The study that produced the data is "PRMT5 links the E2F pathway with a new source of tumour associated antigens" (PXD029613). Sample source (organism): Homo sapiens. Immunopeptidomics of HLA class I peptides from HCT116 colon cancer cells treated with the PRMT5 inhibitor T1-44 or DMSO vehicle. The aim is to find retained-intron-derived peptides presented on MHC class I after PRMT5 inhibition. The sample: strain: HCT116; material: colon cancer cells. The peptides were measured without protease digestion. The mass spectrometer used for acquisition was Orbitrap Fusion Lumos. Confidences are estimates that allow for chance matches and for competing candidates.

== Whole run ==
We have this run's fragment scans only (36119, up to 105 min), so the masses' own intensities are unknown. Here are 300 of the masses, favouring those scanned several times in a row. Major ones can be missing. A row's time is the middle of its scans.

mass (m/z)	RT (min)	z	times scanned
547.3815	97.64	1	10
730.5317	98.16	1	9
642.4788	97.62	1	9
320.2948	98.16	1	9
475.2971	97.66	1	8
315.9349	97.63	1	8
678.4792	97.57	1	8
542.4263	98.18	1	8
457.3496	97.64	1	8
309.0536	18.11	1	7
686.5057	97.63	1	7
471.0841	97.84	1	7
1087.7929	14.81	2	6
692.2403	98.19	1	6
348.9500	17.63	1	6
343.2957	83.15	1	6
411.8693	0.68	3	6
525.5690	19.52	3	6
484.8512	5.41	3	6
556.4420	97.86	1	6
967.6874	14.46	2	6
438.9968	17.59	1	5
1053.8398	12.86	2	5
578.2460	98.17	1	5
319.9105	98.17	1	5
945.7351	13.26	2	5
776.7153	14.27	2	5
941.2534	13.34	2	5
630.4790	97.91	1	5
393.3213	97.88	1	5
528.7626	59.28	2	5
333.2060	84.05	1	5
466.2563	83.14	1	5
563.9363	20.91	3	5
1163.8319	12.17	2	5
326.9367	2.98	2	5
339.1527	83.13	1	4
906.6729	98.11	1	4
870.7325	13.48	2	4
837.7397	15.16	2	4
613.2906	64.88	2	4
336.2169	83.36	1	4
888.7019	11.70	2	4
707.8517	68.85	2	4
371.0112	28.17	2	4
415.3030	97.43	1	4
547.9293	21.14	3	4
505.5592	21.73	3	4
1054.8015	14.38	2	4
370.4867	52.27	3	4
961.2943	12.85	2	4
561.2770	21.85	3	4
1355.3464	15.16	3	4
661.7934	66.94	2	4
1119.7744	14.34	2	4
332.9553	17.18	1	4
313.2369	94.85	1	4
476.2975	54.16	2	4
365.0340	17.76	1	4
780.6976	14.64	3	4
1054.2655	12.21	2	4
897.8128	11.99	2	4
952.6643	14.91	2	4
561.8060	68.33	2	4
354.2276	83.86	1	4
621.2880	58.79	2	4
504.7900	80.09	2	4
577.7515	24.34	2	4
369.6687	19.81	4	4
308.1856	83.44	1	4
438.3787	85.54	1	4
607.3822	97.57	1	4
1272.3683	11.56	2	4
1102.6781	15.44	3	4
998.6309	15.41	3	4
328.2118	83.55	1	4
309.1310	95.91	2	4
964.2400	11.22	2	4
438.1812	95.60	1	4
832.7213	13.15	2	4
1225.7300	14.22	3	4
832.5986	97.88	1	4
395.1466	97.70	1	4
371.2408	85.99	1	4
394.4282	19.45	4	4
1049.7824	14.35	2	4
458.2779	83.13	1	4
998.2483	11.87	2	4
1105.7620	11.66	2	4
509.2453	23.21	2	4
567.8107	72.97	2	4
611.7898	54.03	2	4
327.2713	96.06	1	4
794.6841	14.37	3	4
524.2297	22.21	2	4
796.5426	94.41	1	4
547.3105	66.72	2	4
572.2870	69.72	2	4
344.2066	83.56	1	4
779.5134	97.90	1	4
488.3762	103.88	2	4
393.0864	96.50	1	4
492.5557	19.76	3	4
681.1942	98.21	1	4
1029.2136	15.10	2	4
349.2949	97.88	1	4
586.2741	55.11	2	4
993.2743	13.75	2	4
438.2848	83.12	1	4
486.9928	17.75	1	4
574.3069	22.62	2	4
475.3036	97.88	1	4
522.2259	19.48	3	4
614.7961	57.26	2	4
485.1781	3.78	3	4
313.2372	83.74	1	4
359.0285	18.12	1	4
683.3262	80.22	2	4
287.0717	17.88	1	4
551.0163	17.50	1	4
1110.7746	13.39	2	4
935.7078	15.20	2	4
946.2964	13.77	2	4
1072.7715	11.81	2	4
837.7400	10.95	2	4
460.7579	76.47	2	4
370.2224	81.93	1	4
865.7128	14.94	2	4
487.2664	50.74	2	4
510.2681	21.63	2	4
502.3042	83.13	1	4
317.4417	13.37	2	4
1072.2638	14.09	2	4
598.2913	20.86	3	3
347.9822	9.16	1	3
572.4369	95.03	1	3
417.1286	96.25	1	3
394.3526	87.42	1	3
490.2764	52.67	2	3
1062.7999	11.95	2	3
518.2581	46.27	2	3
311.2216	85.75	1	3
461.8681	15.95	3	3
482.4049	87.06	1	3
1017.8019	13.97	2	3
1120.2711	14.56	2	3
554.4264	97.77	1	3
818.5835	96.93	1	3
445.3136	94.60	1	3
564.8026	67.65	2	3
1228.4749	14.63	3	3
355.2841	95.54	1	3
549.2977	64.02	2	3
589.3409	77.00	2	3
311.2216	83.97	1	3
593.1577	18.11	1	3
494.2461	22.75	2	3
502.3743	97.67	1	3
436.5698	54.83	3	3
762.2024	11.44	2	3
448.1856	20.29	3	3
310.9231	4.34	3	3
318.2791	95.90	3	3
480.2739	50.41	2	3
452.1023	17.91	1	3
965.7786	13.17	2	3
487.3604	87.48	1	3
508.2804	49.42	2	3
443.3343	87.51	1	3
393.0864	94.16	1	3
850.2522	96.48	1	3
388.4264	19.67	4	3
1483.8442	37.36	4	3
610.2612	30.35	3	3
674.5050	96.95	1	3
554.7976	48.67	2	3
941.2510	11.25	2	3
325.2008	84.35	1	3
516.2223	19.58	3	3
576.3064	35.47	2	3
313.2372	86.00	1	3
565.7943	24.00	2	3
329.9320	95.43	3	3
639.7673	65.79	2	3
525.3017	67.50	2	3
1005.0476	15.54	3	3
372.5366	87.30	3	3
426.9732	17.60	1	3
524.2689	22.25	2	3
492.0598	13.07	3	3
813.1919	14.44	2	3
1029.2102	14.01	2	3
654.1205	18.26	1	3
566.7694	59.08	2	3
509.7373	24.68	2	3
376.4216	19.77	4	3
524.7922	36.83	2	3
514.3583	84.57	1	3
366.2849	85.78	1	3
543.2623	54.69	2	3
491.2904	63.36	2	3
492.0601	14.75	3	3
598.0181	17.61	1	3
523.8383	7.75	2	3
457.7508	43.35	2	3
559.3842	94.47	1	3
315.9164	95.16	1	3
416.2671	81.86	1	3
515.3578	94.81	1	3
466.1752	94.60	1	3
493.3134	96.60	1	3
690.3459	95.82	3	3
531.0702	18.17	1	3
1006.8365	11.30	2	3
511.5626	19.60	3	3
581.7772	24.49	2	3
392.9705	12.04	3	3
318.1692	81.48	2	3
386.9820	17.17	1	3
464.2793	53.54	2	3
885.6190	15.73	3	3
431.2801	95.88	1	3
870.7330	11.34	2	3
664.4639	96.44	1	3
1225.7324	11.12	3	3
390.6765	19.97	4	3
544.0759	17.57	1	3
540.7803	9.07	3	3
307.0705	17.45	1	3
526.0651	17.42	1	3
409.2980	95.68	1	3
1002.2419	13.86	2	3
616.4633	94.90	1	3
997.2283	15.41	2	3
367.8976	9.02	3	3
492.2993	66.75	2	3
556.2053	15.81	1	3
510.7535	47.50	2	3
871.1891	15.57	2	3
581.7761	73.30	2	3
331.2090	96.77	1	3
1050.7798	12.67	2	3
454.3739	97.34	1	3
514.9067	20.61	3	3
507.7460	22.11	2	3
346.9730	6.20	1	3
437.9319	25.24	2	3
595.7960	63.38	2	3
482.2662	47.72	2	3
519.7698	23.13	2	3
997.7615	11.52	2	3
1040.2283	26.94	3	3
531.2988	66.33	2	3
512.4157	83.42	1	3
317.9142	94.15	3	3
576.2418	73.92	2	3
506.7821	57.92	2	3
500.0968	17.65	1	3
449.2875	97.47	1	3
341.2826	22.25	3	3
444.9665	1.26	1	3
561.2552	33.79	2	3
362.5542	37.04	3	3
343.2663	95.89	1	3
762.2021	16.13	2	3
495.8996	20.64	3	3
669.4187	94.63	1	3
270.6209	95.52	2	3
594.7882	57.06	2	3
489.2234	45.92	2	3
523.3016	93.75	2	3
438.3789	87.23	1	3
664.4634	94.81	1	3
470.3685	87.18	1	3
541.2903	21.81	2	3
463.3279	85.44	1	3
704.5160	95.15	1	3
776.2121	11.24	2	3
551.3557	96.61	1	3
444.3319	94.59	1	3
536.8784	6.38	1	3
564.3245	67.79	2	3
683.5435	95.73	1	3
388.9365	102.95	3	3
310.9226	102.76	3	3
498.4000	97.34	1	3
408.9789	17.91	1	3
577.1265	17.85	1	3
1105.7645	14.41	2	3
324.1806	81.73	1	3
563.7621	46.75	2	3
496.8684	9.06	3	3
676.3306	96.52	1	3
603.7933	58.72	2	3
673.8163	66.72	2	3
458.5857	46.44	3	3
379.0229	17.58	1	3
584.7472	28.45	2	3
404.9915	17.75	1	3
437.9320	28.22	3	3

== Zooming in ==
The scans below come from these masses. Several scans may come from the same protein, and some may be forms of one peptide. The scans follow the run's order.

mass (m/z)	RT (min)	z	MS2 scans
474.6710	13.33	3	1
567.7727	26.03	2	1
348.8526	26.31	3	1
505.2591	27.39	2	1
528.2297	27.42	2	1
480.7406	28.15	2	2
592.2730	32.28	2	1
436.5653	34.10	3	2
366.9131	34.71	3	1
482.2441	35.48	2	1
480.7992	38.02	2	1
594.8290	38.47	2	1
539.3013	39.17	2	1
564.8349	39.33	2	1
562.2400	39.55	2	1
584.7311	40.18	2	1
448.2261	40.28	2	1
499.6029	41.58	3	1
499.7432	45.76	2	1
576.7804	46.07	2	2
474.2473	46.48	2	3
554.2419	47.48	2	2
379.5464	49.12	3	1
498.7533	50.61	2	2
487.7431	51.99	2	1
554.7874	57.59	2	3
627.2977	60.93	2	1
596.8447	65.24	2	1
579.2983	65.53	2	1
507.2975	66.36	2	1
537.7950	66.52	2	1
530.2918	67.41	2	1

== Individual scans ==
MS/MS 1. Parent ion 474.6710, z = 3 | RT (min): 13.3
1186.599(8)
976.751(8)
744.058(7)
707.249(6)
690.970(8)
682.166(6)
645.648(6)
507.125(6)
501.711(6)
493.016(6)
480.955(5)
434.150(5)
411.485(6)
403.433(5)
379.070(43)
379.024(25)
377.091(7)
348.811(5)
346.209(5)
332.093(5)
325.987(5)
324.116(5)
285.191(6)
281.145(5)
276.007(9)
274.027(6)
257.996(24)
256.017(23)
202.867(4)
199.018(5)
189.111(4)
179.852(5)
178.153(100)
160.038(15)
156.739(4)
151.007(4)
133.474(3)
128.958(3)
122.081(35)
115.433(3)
Peak assignments: -
Potential peptides: unidentified

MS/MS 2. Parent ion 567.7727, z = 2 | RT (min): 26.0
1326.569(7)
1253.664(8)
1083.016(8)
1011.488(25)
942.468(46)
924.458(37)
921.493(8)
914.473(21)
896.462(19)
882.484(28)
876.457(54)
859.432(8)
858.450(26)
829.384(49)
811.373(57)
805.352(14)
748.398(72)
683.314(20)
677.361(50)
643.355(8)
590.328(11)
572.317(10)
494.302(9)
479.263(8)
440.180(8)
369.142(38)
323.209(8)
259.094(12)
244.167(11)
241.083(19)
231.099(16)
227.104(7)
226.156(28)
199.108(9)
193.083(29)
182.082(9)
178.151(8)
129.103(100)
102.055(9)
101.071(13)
Peak assignments: 193.083 y2 | 590.328 y5 | 677.361 y6 | 748.398 y7 | 876.457 y8 | 259.094 b2 | 829.384 b7 | 942.468 b8 | 572.317 y5-H2O | 858.450 y8-H2O | 859.432 y8-NH3 | 241.083 b2-H2O | 369.142 b3-H2O | 440.180 b4-H2O | 683.314 b6-H2O | 811.373 b7-H2O | 924.458 b8-H2O | 1011.488 b9-H2O | 102.055 a1 | 231.099 a2 | 914.473 a8 | 101.071 imm Q
Potential peptides:
- EEQASRQISS | 99%
Protein: Kinesin-like protein KIF2C (KIF2C, Q99661)

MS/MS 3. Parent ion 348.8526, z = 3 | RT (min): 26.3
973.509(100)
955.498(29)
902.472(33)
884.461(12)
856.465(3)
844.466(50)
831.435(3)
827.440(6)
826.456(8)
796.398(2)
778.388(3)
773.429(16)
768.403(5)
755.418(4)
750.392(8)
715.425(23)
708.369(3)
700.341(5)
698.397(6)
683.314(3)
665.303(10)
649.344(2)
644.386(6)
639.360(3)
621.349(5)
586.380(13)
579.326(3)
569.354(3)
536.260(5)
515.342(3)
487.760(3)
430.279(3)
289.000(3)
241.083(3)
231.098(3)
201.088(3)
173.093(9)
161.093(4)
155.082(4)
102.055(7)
Peak assignments: 161.093 y2 | 430.279 y4 | 586.380 y5 | 715.425 y6 | 844.466 y7 | 973.509 y8 | 201.088 b2 | 884.461 b7 | 955.498 b8 | 569.354 y5-NH3 | 698.397 y6-NH3 | 826.456 y7-H2O | 827.440 y7-NH3 | 173.093 a2 | 856.465 a7 | 102.055 imm E
Potential peptides:
- AEEERRIAA | 99%
Protein: ATP synthase F(0) complex subunit e, mitochondrial (ATP5ME, P56385)

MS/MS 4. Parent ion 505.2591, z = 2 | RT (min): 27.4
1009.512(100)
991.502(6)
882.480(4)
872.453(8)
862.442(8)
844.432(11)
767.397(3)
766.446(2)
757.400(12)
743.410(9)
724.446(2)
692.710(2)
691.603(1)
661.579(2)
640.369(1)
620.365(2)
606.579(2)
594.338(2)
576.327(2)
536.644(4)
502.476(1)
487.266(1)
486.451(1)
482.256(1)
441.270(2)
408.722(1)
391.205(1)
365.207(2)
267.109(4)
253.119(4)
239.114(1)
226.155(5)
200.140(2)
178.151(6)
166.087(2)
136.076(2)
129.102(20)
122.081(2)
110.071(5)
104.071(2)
Peak assignments: 166.087 y1 | 253.119 y2 | 743.410 y6 | 872.453 y7 | 267.109 b2 | 594.338 b5 | 757.400 b6 | 844.432 b7 | 576.327 b5-H2O | 239.114 a2 | 1009.512 p | 110.071 imm H | 136.076 imm Y
Potential peptides:
- HEKKAYSF | 99%
Protein: Ribosomal protein S6 kinase alpha-1 (RPS6KA1, Q15418) (or a close relative)

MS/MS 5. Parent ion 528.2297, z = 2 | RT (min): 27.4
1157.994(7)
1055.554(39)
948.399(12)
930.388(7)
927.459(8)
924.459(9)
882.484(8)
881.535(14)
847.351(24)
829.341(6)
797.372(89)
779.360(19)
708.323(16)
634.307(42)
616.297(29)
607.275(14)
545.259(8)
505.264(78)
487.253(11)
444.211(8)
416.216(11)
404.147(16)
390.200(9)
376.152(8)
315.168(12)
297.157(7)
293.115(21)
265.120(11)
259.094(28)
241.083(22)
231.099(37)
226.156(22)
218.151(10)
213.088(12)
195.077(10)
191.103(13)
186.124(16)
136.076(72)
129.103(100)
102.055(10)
Peak assignments: 191.103 y2 | 505.264 y5 | 634.307 y6 | 797.372 y7 | 259.094 b2 | 487.253 y5-H2O | 616.297 y6-H2O | 779.360 y7-H2O | 241.083 b2-H2O | 404.147 b3-H2O | 847.351 b7-H2O | 948.399 b8-H2O | 102.055 a1 | 231.099 a2 | 186.124 internal GK | 265.120 internal EY-CO | 293.115 internal EY | 297.157 internal EGK-H2O | 315.168 internal EGK | 416.216 internal GKET | 444.211 internal EGKE | 136.076 imm Y
Potential peptides:
- EEYEGKETA | 99%
Protein: Cleavage stimulation factor subunit 3 (CSTF3, Q12996)

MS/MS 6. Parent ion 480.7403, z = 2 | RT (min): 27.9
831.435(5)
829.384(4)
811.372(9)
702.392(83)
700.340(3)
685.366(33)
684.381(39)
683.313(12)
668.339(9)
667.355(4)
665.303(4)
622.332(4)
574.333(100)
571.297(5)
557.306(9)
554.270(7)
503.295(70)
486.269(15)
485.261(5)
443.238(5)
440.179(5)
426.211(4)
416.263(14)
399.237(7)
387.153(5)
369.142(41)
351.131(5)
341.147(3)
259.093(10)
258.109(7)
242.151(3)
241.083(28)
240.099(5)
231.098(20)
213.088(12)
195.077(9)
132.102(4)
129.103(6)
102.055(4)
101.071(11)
Against scan 2, this peptide measures about 174.06 Da lighter. The peaks in common include that scan's b2 and b7. Moved by the same mass: that scan's y5 to 416.263 (y3 here), y6 to 503.295 (y4 here), y7 to 574.333 (y5 here), y8 to 702.392 (y6 here).
Peak assignments: 132.102 y1 | 416.263 y3 | 503.295 y4 | 574.333 y5 | 702.392 y6 | 831.435 y7 | 259.093 b2 | 387.153 b3 | 829.384 b7 | 242.151 y2-H2O | 399.237 y3-NH3 | 486.269 y4-NH3 | 557.306 y5-NH3 | 684.381 y6-H2O | 685.366 y6-NH3 | 241.083 b2-H2O | 369.142 b3-H2O | 440.179 b4-H2O | 683.313 b6-H2O | 811.372 b7-H2O | 102.055 a1 | 231.098 a2 | 240.099 internal EQ-H2O | 258.109 internal EQ | 443.238 internal QASR | 101.071 imm Q
Potential peptides:
- EEQASRQI | 99%
Protein: Kinesin-like protein KIF2C (KIF2C, Q99661)

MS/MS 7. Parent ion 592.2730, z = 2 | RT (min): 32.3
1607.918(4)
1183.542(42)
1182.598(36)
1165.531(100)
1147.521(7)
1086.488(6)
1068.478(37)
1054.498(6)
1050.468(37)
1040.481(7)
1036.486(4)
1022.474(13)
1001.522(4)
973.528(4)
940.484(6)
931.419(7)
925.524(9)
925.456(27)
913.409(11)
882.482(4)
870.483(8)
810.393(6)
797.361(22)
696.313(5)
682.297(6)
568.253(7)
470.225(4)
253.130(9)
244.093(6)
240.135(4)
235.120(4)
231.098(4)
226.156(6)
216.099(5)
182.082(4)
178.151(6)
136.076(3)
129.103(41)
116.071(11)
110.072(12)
Peak assignments: 116.071 y1 | 253.130 y2 | 568.253 y4 | 696.313 y5 | 797.361 y6 | 925.456 y7 | 1054.498 y8 | 931.419 b7 | 1068.478 b8 | 235.120 y2-H2O | 1036.486 y8-H2O | 470.225 b4-H2O | 913.409 b7-H2O | 1050.468 b8-H2O | 231.098 a2 | 1040.481 a8 | 1183.542 p | 110.072 imm H
Potential peptides:
- EEKTQWEHP | 99%
Protein: WW domain-containing oxidoreductase (WWOX, Q9NZC7)

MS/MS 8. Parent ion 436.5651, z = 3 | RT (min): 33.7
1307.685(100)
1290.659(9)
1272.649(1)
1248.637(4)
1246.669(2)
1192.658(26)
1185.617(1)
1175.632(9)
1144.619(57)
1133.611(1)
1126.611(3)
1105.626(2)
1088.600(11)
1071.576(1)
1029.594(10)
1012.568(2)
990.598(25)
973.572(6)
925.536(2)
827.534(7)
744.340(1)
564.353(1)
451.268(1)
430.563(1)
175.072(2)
Peak assignments: 451.268 y3 | 564.353 y4 | 990.598 y7 | 1105.626 y8 | 1192.658 y9 | 744.340 b6 | 1126.611 b9 | 973.572 y7-NH3 | 1088.600 y8-NH3 | 1175.632 y9-NH3 | 175.072 a2 | 430.563 p-H2O^3 | 1307.685 p
Potential peptides:
- DSDNRRIIRY | 99%
Protein: Ras GTPase-activating protein-binding protein 2 (G3BP2, Q9UN86)

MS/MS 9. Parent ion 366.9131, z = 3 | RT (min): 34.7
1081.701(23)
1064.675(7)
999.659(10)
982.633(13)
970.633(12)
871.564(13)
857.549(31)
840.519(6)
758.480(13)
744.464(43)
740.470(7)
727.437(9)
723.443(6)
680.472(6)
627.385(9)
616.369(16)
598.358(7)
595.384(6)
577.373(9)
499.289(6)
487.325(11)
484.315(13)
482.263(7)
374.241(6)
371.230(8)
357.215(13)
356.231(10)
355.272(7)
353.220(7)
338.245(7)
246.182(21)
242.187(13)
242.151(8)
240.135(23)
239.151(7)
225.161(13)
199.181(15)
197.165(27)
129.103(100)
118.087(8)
Peak assignments: 118.087 y1 | 246.182 y2 | 374.241 y3 | 487.325 y4 | 616.369 y5 | 744.464 y6 | 857.549 y7 | 970.633 y8 | 242.187 b2 | 355.272 b3 | 356.231 y3-H2O | 357.215 y3-NH3 | 598.358 y5-H2O | 727.437 y6-NH3 | 840.519 y7-NH3 | 225.161 b2-NH3 | 338.245 b3-NH3 | 595.384 b5-NH3 | 353.220 internal LKE-H2O | 371.230 internal LKE | 484.315 internal ILKE | 499.289 internal KELQ
Potential peptides:
- KILKELQKV | 99%
Protein: Ankyrin repeat and KH domain-containing protein 1 (ANKHD1, Q8IWZ3)

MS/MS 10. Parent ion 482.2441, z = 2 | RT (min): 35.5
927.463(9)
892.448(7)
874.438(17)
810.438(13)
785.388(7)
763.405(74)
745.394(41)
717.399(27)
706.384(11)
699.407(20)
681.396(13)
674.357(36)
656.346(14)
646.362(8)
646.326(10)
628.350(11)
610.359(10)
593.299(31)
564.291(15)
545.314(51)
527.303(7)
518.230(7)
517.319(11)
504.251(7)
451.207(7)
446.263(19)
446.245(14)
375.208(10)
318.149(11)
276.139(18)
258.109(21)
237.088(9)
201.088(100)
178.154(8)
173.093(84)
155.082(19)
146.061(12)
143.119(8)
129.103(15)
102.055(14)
Peak assignments: 446.263 y4 | 593.299 y5 | 706.384 y6 | 763.405 y7 | 892.448 y8 | 201.088 b2 | 258.109 b3 | 518.230 b5 | 646.326 b6 | 745.394 b7 | 874.438 b8 | 699.407 y7-CH4SO | 681.396 b7-CH4SO | 810.438 b8-CH4SO | 173.093 a2 | 717.399 a7 | 276.139 internal M[Oxidation]K | 318.149 internal GLM[Oxidation] | 375.208 internal M[Oxidation]KV | 446.245 internal GLM[Oxidation]K | 504.251 internal M[Oxidation]KVE | 102.055 imm E
Potential peptides:
- AEGLM[Oxidation]KVEA | 99%
Protein: Solute carrier family 38 member 10 (SLC38A10, Q9HBR0)

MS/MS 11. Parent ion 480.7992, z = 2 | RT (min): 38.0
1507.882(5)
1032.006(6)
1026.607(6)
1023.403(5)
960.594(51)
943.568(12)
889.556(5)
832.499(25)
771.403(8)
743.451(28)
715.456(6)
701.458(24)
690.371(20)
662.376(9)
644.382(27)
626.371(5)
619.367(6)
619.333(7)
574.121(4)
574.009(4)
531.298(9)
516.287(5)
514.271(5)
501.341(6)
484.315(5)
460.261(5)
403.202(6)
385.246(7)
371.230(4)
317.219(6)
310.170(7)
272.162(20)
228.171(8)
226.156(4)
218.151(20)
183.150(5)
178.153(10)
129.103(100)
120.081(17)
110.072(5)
Peak assignments: 218.151 y2 | 317.219 y3 | 501.341 y5 | 701.458 y7 | 832.499 y8 | 460.261 b4 | 531.298 b5 | 644.382 b6 | 743.451 b7 | 484.315 y5-NH3 | 514.271 b5-NH3 | 626.371 b6-H2O | 715.456 a7 | 960.594 p | 272.162 internal TVA | 385.246 internal TVAI | 403.202 internal MTVA
Potential peptides:
- KMTVAIVKA | 99%
Protein: Dual specificity mitogen-activated protein kinase kinase 7 (MAP2K7, O14733)

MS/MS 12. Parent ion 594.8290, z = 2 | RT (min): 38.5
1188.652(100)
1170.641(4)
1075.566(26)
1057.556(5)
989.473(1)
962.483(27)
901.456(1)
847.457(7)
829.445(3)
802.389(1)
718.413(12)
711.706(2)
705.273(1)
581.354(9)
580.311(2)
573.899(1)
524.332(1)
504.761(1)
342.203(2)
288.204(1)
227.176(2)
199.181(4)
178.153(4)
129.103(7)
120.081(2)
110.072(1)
Peak assignments: 288.204 y2 | 524.332 y4 | 581.354 y5 | 718.413 y6 | 847.457 y7 | 962.483 y8 | 1075.566 y9 | 227.176 b2 | 342.203 b3 | 802.389 b7 | 901.456 b8 | 1057.556 b9 | 829.445 y7-H2O | 199.181 a2 | 1188.652 p | 110.072 imm H
Potential peptides:
- LLDEHGHVRI | 99%
Protein: Beta-adrenergic receptor kinase 1 (GRK2, P25098)

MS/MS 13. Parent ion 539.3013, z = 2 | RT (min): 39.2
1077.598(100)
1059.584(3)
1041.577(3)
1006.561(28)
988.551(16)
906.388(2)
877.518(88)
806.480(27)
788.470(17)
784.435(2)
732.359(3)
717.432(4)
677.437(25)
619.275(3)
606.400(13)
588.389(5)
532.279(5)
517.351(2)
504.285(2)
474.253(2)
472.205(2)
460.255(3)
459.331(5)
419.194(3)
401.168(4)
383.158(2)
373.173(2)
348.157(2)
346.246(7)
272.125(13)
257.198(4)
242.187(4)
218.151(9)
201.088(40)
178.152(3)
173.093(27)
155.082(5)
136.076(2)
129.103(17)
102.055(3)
Peak assignments: 218.151 y2 | 346.246 y3 | 459.331 y4 | 606.400 y5 | 677.437 y6 | 806.480 y7 | 877.518 y8 | 1006.561 y9 | 201.088 b2 | 272.125 b3 | 401.168 b4 | 472.205 b5 | 619.275 b6 | 732.359 b7 | 988.551 b9 | 788.470 y7-H2O | 383.158 b4-H2O | 173.093 a2 | 373.173 a4 | 1077.598 p | 242.187 internal LK | 257.198 internal KK | 348.157 internal EAF | 419.194 internal AEAF | 517.351 internal FLKK | 102.055 imm E
Potential peptides:
- AEAEAFLKKA | 99%
Protein: MAP7 domain-containing protein 1 (MAP7D1, Q3KQU3)

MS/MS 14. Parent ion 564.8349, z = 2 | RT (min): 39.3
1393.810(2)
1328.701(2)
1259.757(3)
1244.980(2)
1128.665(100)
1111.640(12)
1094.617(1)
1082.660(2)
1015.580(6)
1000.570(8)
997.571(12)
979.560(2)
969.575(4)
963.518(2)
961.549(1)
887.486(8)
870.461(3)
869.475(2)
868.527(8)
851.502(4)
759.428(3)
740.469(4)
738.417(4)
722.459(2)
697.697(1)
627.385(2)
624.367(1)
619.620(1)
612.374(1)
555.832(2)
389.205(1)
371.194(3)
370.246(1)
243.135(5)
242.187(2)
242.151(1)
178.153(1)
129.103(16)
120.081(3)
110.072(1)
Peak assignments: 389.205 y3 | 759.428 y6 | 887.486 y7 | 1000.570 y8 | 242.187 b2 | 370.246 b3 | 627.385 b5 | 740.469 b6 | 868.527 b7 | 997.571 b8 | 243.135 y2-H2O | 371.194 y3-H2O | 612.374 y5-H2O | 869.475 y7-H2O | 870.461 y7-NH3 | 722.459 b6-H2O | 851.502 b7-NH3 | 979.560 b8-H2O | 969.575 a8 | 555.832 p-H2O^2 | 1128.665 p
Potential peptides:
- KLQEKIQEL | 99%
Protein: Centromere-associated protein E (CENPE, Q02224)

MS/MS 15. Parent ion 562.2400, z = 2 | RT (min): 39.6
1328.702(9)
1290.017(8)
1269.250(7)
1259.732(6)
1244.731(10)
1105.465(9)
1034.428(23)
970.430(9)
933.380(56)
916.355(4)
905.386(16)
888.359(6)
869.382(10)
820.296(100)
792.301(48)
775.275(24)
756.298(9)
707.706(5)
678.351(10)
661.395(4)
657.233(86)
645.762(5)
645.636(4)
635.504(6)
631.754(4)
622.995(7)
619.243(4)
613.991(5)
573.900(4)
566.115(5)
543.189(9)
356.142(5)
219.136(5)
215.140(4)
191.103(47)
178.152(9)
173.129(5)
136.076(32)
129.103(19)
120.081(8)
Peak assignments: 191.103 y2 | 543.189 b4 | 657.233 b5 | 820.296 b6 | 933.380 b7 | 1034.428 b8 | 756.298 b6-CH4SO | 869.382 b7-CH4SO | 916.355 b7-NH3 | 970.430 b8-CH4SO | 792.301 a6 | 905.386 a7 | 215.140 internal IT | 136.076 imm Y
Potential peptides:
- HEEM[Oxidation]NYITA | 99%
Protein: Protein farnesyltransferase/geranylgeranyltransferase type-1 subunit alpha (FNTA, P49354)

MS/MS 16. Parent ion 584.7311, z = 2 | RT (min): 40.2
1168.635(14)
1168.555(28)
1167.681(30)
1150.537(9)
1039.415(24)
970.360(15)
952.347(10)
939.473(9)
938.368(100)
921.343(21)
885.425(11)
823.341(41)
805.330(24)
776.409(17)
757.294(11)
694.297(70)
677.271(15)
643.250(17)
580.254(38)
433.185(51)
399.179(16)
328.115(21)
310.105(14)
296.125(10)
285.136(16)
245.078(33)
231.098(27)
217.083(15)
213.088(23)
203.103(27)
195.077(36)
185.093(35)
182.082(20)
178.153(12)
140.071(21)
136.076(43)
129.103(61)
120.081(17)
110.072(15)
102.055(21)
Peak assignments: 182.082 y1 | 296.125 y2 | 433.185 y3 | 580.254 y4 | 694.297 y5 | 823.341 y6 | 938.368 y7 | 1039.415 y8 | 231.098 b2 | 677.271 y5-NH3 | 805.330 y6-H2O | 921.343 y7-NH3 | 213.088 b2-H2O | 328.115 b3-H2O | 970.360 b8-NH3 | 102.055 a1 | 203.103 a2 | 217.083 internal TD | 245.078 internal DE | 285.136 internal FH | 399.179 internal NFH | 110.072 imm H | 120.081 imm F | 136.076 imm Y
Potential peptides:
- ETDENFHNY | 99%
Protein: Protein broad-minded (TBC1D32, Q96NH3)

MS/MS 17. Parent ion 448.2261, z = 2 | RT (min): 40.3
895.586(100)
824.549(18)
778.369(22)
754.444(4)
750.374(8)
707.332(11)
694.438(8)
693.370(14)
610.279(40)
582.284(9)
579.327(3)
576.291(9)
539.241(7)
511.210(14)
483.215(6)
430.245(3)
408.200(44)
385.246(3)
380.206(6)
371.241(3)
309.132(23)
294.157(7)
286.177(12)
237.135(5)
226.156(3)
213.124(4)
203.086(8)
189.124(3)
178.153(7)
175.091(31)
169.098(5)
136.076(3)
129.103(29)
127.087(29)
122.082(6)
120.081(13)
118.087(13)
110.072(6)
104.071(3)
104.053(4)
Peak assignments: 118.087 y1 | 189.124 y2 | 286.177 y3 | 385.246 y4 | 579.327 y6 | 693.370 y7 | 203.086 b2 | 511.210 b5 | 610.279 b6 | 707.332 b7 | 778.369 b8 | 175.091 a2 | 483.215 a5 | 582.284 a6 | 750.374 a8 | 294.157 internal GHV | 309.132 internal NGH | 408.200 internal NGHV | 104.053 imm M | 110.072 imm H
Potential peptides:
- AMNGHVPAV | 99%
Protein: Ankyrin repeat and KH domain-containing protein 1 (ANKHD1, Q8IWZ3)

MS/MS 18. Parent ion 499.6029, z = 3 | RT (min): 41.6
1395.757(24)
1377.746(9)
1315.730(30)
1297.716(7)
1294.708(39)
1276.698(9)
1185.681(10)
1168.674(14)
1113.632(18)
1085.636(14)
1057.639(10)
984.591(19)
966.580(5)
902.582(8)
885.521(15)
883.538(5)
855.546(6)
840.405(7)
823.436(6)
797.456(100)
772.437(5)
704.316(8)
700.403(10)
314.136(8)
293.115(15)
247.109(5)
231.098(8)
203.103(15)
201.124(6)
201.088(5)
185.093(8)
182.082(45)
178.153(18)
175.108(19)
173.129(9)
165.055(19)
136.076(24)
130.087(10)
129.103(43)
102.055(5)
Peak assignments: 182.082 y1 | 1294.708 y11 | 1395.757 y12 | 203.103 b2 | 700.403 b6 | 885.521 b8 | 1085.636 b10 | 1315.730 b12 | 293.115 y2-H2O | 1276.698 y11-H2O | 1377.746 y12-H2O | 185.093 b2-H2O | 314.136 b3-H2O | 1168.674 b11-H2O | 1297.716 b12-H2O | 175.108 a2 | 1057.639 a10 | 173.129 internal SI-CO | 201.124 internal SI | 231.098 internal TE | 102.055 imm E | 136.076 imm Y
Potential peptides:
- TTEVIRKGSITEY | 99%
Protein: BCL2/adenovirus E1B 19 kDa protein-interacting protein 2 (BNIP2, Q12982)

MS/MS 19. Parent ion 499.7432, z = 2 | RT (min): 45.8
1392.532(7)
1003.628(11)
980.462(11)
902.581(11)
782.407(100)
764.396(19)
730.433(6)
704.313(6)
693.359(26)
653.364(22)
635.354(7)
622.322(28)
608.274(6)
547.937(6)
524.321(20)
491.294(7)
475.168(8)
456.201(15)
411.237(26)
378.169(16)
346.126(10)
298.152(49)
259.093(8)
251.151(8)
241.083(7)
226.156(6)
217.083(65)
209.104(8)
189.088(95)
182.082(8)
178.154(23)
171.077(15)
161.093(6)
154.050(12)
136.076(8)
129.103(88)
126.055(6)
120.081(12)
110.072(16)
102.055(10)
Peak assignments: 161.093 y2 | 298.152 y3 | 411.237 y4 | 524.321 y5 | 653.364 y6 | 782.407 y7 | 217.083 b2 | 346.126 b3 | 475.168 b4 | 635.354 y6-H2O | 764.396 y7-H2O | 189.088 a2 | 209.104 internal HA | 241.083 internal EE-H2O | 251.151 internal LH | 259.093 internal EE | 102.055 imm E | 110.072 imm H
Potential peptides:
- SEEEILHAA | 99%
Protein: Laminin subunit gamma-3 (LAMC3, Q9Y6N6)

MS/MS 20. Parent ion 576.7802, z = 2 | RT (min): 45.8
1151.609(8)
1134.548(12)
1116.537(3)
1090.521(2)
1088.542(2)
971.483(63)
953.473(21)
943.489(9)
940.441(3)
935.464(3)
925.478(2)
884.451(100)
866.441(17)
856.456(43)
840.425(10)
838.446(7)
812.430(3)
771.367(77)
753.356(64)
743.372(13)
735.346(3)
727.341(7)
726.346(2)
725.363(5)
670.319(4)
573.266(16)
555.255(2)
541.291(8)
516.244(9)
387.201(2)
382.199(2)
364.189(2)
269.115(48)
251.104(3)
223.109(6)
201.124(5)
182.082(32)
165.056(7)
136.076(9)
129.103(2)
Peak assignments: 182.082 y1 | 269.115 y2 | 382.199 y3 | 387.201 b3 | 516.244 b4 | 573.266 b5 | 670.319 b6 | 771.367 b7 | 884.451 b8 | 971.483 b9 | 251.104 y2-H2O | 364.189 y3-H2O | 555.255 b5-H2O | 753.356 b7-H2O | 866.441 b8-H2O | 953.473 b9-H2O | 743.372 a7 | 856.456 a8 | 943.489 a9 | 201.124 internal LS | 136.076 imm Y
Potential peptides:
- RTEEGPTLSY | 99%
Protein: Matrin-3 (MATR3, P43243)

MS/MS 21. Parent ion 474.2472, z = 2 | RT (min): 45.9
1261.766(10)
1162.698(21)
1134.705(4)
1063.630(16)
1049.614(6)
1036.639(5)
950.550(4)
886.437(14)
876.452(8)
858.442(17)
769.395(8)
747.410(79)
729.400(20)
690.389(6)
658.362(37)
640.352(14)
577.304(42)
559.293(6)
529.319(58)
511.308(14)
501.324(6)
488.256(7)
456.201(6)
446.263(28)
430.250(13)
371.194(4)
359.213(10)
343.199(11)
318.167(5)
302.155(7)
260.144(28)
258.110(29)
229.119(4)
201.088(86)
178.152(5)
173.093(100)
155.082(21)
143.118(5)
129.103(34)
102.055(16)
Compared with scan 10, the neutral mass is about 15.99 Da lighter. The peaks in common include that scan's b2, b3 and y4. Shifted by that mass: scan 10's b7 to 729.400, b8 to 858.442, y5 to 577.304, y6 to 690.389, y7 to 747.410.
Peak assignments: 318.167 y3 | 446.263 y4 | 577.304 y5 | 690.389 y6 | 747.410 y7 | 876.452 y8 | 201.088 b2 | 258.110 b3 | 371.194 b4 | 729.400 b7 | 858.442 b8 | 559.293 y5-H2O | 173.093 a2 | 343.199 a4 | 229.119 internal VE | 260.144 internal MK | 302.155 internal GLM | 359.213 internal MKV | 430.250 internal GLMK | 488.256 internal MKVE | 102.055 imm E
Potential peptides:
- AEGLMKVEA | 99%
Protein: Solute carrier family 38 member 10 (SLC38A10, Q9HBR0)

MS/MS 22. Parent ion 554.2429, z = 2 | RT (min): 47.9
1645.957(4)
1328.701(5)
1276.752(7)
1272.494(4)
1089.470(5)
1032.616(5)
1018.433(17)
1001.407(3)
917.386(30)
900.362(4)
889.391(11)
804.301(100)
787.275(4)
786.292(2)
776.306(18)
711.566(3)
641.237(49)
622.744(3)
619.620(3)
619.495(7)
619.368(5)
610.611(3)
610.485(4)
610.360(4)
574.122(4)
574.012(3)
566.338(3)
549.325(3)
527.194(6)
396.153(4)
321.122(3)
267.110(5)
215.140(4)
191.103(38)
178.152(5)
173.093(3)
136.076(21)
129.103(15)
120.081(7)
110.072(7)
Against scan 15, the neutral mass is about 15.99 Da lighter. The peaks in common include scan 15's y2. Moved by the same mass: that scan's b4 to 527.194, b5 to 641.237, b6 to 804.301, b7 to 917.386, b8 to 1018.433.
Peak assignments: 191.103 y2 | 267.110 b2 | 396.153 b3 | 527.194 b4 | 641.237 b5 | 321.122 b5^2 | 804.301 b6 | 917.386 b7 | 1018.433 b8 | 173.093 y2-H2O | 786.292 b6-H2O | 787.275 b6-NH3 | 900.362 b7-NH3 | 1001.407 b8-NH3 | 776.306 a6 | 889.391 a7 | 215.140 internal IT | 110.072 imm H | 136.076 imm Y
Potential peptides:
- HEEMNYITA | 99%
Protein: Protein farnesyltransferase/geranylgeranyltransferase type-1 subunit alpha (FNTA, P49354)

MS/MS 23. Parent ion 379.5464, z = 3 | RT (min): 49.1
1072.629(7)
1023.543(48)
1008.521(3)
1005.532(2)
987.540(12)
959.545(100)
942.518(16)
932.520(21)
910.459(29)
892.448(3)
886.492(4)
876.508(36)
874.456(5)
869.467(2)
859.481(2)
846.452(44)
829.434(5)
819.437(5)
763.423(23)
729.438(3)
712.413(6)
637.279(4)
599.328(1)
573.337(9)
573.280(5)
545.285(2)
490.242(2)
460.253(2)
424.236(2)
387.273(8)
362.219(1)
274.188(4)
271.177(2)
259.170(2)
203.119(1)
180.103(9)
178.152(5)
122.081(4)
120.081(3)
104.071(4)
Peak assignments: 387.273 y3 | 573.337 y5 | 729.438 y6 | 876.508 y7 | 1023.543 y8 | 1005.532 b8 | 271.177 y2-NH3 | 712.413 y6-NH3 | 859.481 y7-NH3 | 959.545 y8-CH4SO | 490.242 internal FRGE | 120.081 imm F
Potential peptides:
- IM[Oxidation]FRGEVRL | 99%
Protein: Ras GTPase-activating protein-binding protein 2 (G3BP2, Q9UN86) (or a close relative)

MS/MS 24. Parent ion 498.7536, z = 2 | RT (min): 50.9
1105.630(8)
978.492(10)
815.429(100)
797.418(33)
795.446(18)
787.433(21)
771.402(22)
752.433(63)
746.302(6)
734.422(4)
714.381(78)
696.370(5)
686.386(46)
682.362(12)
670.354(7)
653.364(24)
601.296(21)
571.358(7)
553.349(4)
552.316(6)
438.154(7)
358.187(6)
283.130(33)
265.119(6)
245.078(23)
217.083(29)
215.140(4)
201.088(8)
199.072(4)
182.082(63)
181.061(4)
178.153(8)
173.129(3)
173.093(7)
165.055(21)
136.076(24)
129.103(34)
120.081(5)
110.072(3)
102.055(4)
Peak assignments: 182.082 y1 | 283.130 y2 | 653.364 y5 | 752.433 y6 | 245.078 b2 | 601.296 b5 | 714.381 b6 | 815.429 b7 | 265.119 y2-H2O | 734.422 y6-H2O | 696.370 b6-H2O | 797.418 b7-H2O | 217.083 a2 | 686.386 a6 | 787.433 a7 | 215.140 internal TL | 102.055 imm E | 136.076 imm Y
Potential peptides:
- DEVRTLTY | 99%
Protein: Protein arginine N-methyltransferase 1 (PRMT1, Q99873) (or a close relative)

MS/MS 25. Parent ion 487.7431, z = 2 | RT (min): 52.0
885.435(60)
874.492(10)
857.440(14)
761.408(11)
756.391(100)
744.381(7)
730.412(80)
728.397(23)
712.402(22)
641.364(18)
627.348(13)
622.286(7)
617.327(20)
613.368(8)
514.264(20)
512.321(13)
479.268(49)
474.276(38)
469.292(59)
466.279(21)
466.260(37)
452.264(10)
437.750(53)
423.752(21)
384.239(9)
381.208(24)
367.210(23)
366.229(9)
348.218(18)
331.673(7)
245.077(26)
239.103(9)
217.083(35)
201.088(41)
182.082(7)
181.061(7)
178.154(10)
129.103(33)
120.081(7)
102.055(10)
Peak assignments: 617.327 y5 | 730.412 y6 | 245.077 b2 | 514.264 b4 | 627.348 b5 | 756.391 b6 | 885.435 b7 | 201.088 y2-H2O | 712.402 y6-H2O | 217.083 a2 | 728.397 a6 | 857.440 a7 | 512.321 internal ELRL | 102.055 imm E
Potential peptides:
- DELRLEEA | 99%
Protein: Transcriptional repressor p66-beta (GATAD2B, Q8WXI9)

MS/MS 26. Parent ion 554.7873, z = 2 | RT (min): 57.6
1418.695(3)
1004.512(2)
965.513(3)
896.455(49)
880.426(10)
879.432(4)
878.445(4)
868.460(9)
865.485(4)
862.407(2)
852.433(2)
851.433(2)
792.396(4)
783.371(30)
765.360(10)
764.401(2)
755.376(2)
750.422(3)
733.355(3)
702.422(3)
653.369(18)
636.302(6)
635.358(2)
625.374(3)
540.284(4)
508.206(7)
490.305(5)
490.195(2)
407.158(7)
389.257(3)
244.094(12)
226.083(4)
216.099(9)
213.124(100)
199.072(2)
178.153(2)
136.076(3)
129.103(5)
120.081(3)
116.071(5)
Peak assignments: 116.071 y1 | 213.124 y2 | 702.422 y6 | 865.485 y7 | 244.094 b2 | 407.158 b3 | 508.206 b4 | 636.302 b5 | 783.371 b6 | 896.455 b7 | 226.083 b2-H2O | 490.195 b4-H2O | 765.360 b6-H2O | 878.445 b7-H2O | 879.432 b7-NH3 | 216.099 a2 | 755.376 a6 | 868.460 a7 | 389.257 internal KFI | 490.305 internal TKFI | 540.284 internal YTKF | 120.081 imm F | 136.076 imm Y
Potential peptides:
- NEYTKFIPP | 99%
Protein: [Pyruvate dehydrogenase [acetyl-transferring]]-phosphatase 1, mitochondrial (PDP1, Q9P0J1)

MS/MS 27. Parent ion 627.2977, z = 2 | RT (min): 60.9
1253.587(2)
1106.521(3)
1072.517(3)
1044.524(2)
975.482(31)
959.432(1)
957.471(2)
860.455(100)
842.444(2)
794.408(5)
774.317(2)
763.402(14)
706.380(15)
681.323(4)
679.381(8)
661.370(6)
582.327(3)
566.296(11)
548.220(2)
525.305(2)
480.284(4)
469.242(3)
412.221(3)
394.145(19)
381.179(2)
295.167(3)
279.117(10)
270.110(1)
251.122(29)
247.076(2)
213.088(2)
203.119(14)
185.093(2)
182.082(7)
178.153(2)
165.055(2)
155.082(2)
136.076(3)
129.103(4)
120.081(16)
Peak assignments: 182.082 y1 | 295.167 y2 | 480.284 y4 | 706.380 y6 | 763.402 y7 | 860.455 y8 | 975.482 y9 | 1106.521 y10 | 279.117 b2 | 394.145 b3 | 548.220 b5 | 774.317 b7 | 959.432 b9 | 1072.517 b10 | 842.444 y8-H2O | 957.471 y9-H2O | 251.122 a2 | 1044.524 a10 | 1253.587 p | 155.082 internal PG | 185.093 internal DP-CO | 213.088 internal DP | 247.076 internal MD | 270.110 internal DPG | 381.179 internal PGPE | 412.221 internal PEGK | 525.305 internal PEGKL | 566.296 internal PGPEGK | 120.081 imm F | 136.076 imm Y
Potential peptides:
- FMDPGPEGKLY | 99%
Protein: Phosphorylase b kinase regulatory subunit alpha, skeletal muscle isoform (PHKA1, P46020)

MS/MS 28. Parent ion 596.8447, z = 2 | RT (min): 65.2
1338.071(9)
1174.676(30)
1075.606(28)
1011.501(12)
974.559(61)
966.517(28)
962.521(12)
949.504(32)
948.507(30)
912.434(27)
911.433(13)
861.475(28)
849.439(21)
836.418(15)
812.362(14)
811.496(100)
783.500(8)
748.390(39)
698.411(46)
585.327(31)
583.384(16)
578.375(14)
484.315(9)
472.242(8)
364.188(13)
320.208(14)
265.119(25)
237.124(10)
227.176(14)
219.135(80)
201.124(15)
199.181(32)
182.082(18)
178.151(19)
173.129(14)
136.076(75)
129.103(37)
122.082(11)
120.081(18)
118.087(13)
Peak assignments: 118.087 y1 | 219.135 y2 | 966.517 y8 | 227.176 b2 | 484.315 b4 | 583.384 b5 | 698.411 b6 | 811.496 b7 | 974.559 b8 | 1075.606 b9 | 201.124 y2-H2O | 364.188 y3-H2O | 948.507 y8-H2O | 199.181 a2 | 783.500 a7 | 237.124 internal YT-CO | 265.119 internal YT | 472.242 internal KEVD | 136.076 imm Y | 949.504 y8-H2O M+1
Potential peptides:
- LIKEVDIYTV | 99%
Protein: Protein arginine N-methyltransferase 1 (PRMT1, Q99873) (or a close relative)

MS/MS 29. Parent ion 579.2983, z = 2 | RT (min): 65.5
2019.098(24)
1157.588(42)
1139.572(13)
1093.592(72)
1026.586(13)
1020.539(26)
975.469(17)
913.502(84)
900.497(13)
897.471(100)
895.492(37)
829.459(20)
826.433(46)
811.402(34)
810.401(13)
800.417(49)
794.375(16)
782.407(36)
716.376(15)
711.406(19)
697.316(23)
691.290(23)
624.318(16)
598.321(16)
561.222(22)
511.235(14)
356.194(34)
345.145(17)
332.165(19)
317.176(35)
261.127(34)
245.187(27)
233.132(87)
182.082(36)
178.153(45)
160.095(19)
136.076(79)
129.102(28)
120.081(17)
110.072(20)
Peak assignments: 356.194 y3 | 598.321 y5 | 711.406 y6 | 826.433 y7 | 897.471 y8 | 261.127 b2 | 332.165 b3 | 233.132 a2 | 1157.588 p | 110.072 imm H
Potential peptides:
- M[Oxidation]LADIEIHSI | 99%
Protein: Phosphorylase b kinase regulatory subunit alpha, skeletal muscle isoform (PHKA1, P46020)

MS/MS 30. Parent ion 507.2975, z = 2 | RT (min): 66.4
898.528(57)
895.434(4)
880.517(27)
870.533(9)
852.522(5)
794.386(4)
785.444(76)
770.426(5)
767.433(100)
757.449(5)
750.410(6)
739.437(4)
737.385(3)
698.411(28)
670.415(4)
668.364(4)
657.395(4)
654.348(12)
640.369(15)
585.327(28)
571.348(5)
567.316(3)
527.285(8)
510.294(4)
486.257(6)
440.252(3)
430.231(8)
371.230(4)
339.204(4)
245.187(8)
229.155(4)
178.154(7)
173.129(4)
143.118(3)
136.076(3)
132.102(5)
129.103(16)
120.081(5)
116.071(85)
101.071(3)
Peak assignments: 116.071 y1 | 229.155 y2 | 371.230 b3 | 486.257 b4 | 585.327 b5 | 698.411 b6 | 785.444 b7 | 898.528 b8 | 567.316 b5-H2O | 767.433 b7-H2O | 880.517 b8-H2O | 670.415 a6 | 757.449 a7 | 870.533 a8
Potential peptides:
- KEIDVISIP | 99%
Protein: Kinesin-like protein KIF2C (KIF2C, Q99661)

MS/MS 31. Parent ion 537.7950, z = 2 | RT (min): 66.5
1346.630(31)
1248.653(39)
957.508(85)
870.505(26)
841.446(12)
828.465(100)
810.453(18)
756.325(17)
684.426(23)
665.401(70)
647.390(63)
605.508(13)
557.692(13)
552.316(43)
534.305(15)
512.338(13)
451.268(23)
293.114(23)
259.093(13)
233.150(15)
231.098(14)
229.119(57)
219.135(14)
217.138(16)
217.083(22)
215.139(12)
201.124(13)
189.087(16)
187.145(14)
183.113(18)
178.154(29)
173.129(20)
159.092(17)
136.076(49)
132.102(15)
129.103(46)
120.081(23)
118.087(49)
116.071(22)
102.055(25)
Peak assignments: 118.087 y1 | 201.124 b2 | 451.268 b4 | 552.316 b5 | 665.401 b6 | 828.465 b7 | 957.508 b8 | 229.119 y2-H2O | 183.113 b2-H2O | 534.305 b5-H2O | 647.390 b6-H2O | 810.453 b7-H2O | 173.129 a2 | 187.145 internal TI-CO | 215.139 internal TI | 293.114 internal YE | 102.055 imm E | 136.076 imm Y
Potential peptides:
- SLLHTIYEV | 99%
Protein: Protein naked cuticle homolog 1 (NKD1, Q969G9)

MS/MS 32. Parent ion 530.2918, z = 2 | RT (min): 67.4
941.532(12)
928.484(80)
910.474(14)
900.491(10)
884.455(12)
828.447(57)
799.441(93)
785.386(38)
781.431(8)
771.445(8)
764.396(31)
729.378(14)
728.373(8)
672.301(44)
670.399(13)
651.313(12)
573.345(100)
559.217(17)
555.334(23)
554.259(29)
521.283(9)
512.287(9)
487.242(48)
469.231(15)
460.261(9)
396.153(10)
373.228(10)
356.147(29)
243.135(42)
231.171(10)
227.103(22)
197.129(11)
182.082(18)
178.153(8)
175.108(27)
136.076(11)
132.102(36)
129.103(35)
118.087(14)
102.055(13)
Peak assignments: 132.102 y1 | 487.242 y4 | 373.228 b3 | 460.261 b4 | 573.345 b5 | 670.399 b6 | 799.441 b7 | 928.484 b8 | 243.135 y2-H2O | 469.231 y4-H2O | 555.334 b5-H2O | 781.431 b7-H2O | 910.474 b8-H2O | 771.445 a7 | 900.491 a8 | 521.283 p-H2O^2 | 227.103 internal PE | 356.147 internal PEE | 102.055 imm E
Potential peptides:
- KMLSLPEEL | 99%
Protein: [Pyruvate dehydrogenase [acetyl-transferring]]-phosphatase 1, mitochondrial (PDP1, Q9P0J1)

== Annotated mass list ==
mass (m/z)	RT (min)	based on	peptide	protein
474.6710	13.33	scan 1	unassigned	-
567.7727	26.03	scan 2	EEQASRQISS	KIF2C
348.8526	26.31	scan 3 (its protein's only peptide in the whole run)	AEEERRIAA	ATP5ME (rests on one peptide)
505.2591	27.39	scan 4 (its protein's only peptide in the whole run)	HEKKAYSF	RPS6KA1 (or a close relative) (rests on one peptide)
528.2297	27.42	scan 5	EEYEGKETA	CSTF3
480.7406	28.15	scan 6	EEQASRQI	KIF2C
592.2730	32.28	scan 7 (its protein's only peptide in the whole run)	EEKTQWEHP	WWOX (rests on one peptide)
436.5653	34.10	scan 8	DSDNRRIIRY	G3BP2
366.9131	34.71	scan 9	KILKELQKV	ANKHD1
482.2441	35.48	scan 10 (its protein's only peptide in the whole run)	AEGLM[Oxidation]KVEA	SLC38A10 (rests on one peptide)
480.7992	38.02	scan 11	KMTVAIVKA	MAP2K7
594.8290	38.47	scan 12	LLDEHGHVRI	GRK2
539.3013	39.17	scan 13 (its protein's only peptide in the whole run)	AEAEAFLKKA	MAP7D1 (rests on one peptide)
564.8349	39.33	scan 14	KLQEKIQEL	CENPE
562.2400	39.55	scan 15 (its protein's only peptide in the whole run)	HEEM[Oxidation]NYITA	FNTA (rests on one peptide)
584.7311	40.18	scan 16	ETDENFHNY	TBC1D32
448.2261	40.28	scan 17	AMNGHVPAV	ANKHD1
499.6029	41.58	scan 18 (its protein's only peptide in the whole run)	TTEVIRKGSITEY	BNIP2 (rests on one peptide)
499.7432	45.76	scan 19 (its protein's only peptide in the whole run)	SEEEILHAA	LAMC3 (rests on one peptide)
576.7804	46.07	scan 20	RTEEGPTLSY	MATR3
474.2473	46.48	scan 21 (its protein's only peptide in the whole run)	AEGLMKVEA	SLC38A10 (rests on one peptide)
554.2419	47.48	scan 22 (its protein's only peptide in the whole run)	HEEMNYITA	FNTA (rests on one peptide)
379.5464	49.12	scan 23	IM[Oxidation]FRGEVRL	G3BP2 (or a close relative)
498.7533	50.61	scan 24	DEVRTLTY	PRMT1 (or a close relative)
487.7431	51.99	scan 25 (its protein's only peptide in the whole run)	DELRLEEA	GATAD2B (rests on one peptide)
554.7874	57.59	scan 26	NEYTKFIPP	PDP1
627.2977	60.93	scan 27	FMDPGPEGKLY	PHKA1
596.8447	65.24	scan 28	LIKEVDIYTV	PRMT1 (or a close relative)
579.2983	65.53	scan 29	M[Oxidation]LADIEIHSI	PHKA1
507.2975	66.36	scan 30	KEIDVISIP	KIF2C
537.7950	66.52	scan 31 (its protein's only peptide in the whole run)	SLLHTIYEV	NKD1 (rests on one peptide)
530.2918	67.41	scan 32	KMLSLPEEL	PDP1

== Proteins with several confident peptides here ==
- Scans 2, 6 and 30: 3 peptides of Kinesin-like protein KIF2C (KIF2C, Q99661). These scans cover residues 276-284 and 711-720 of its 725 residues.
- Scans 8 and 23: 2 peptides of Ras GTPase-activating protein-binding protein 2 (G3BP2, Q9UN86). These scans cover residues 318-327 and 394-402 of its 482 residues. 1 of the peptides could also come from a close relative.
- Scans 9 and 17: 2 peptides of Ankyrin repeat and KH domain-containing protein 1 (ANKHD1, Q8IWZ3). These scans cover residues 833-841 and 1198-1206 of its 2542 residues.
- Scans 24 and 28: 2 peptides of Protein arginine N-methyltransferase 1 (PRMT1, Q99873). These scans cover residues 69-76 and 251-260 of its 371 residues. Each could also come from a close relative.
- Scans 26 and 32: 2 peptides of [Pyruvate dehydrogenase [acetyl-transferring]]-phosphatase 1, mitochondrial (PDP1, Q9P0J1). These scans cover residues 379-387 and 502-510 of its 537 residues.
- Scans 27 and 29: 2 peptides of Phosphorylase b kinase regulatory subunit alpha, skeletal muscle isoform (PHKA1, P46020). These scans cover residues 618-628 and 1136-1145 of its 1223 residues.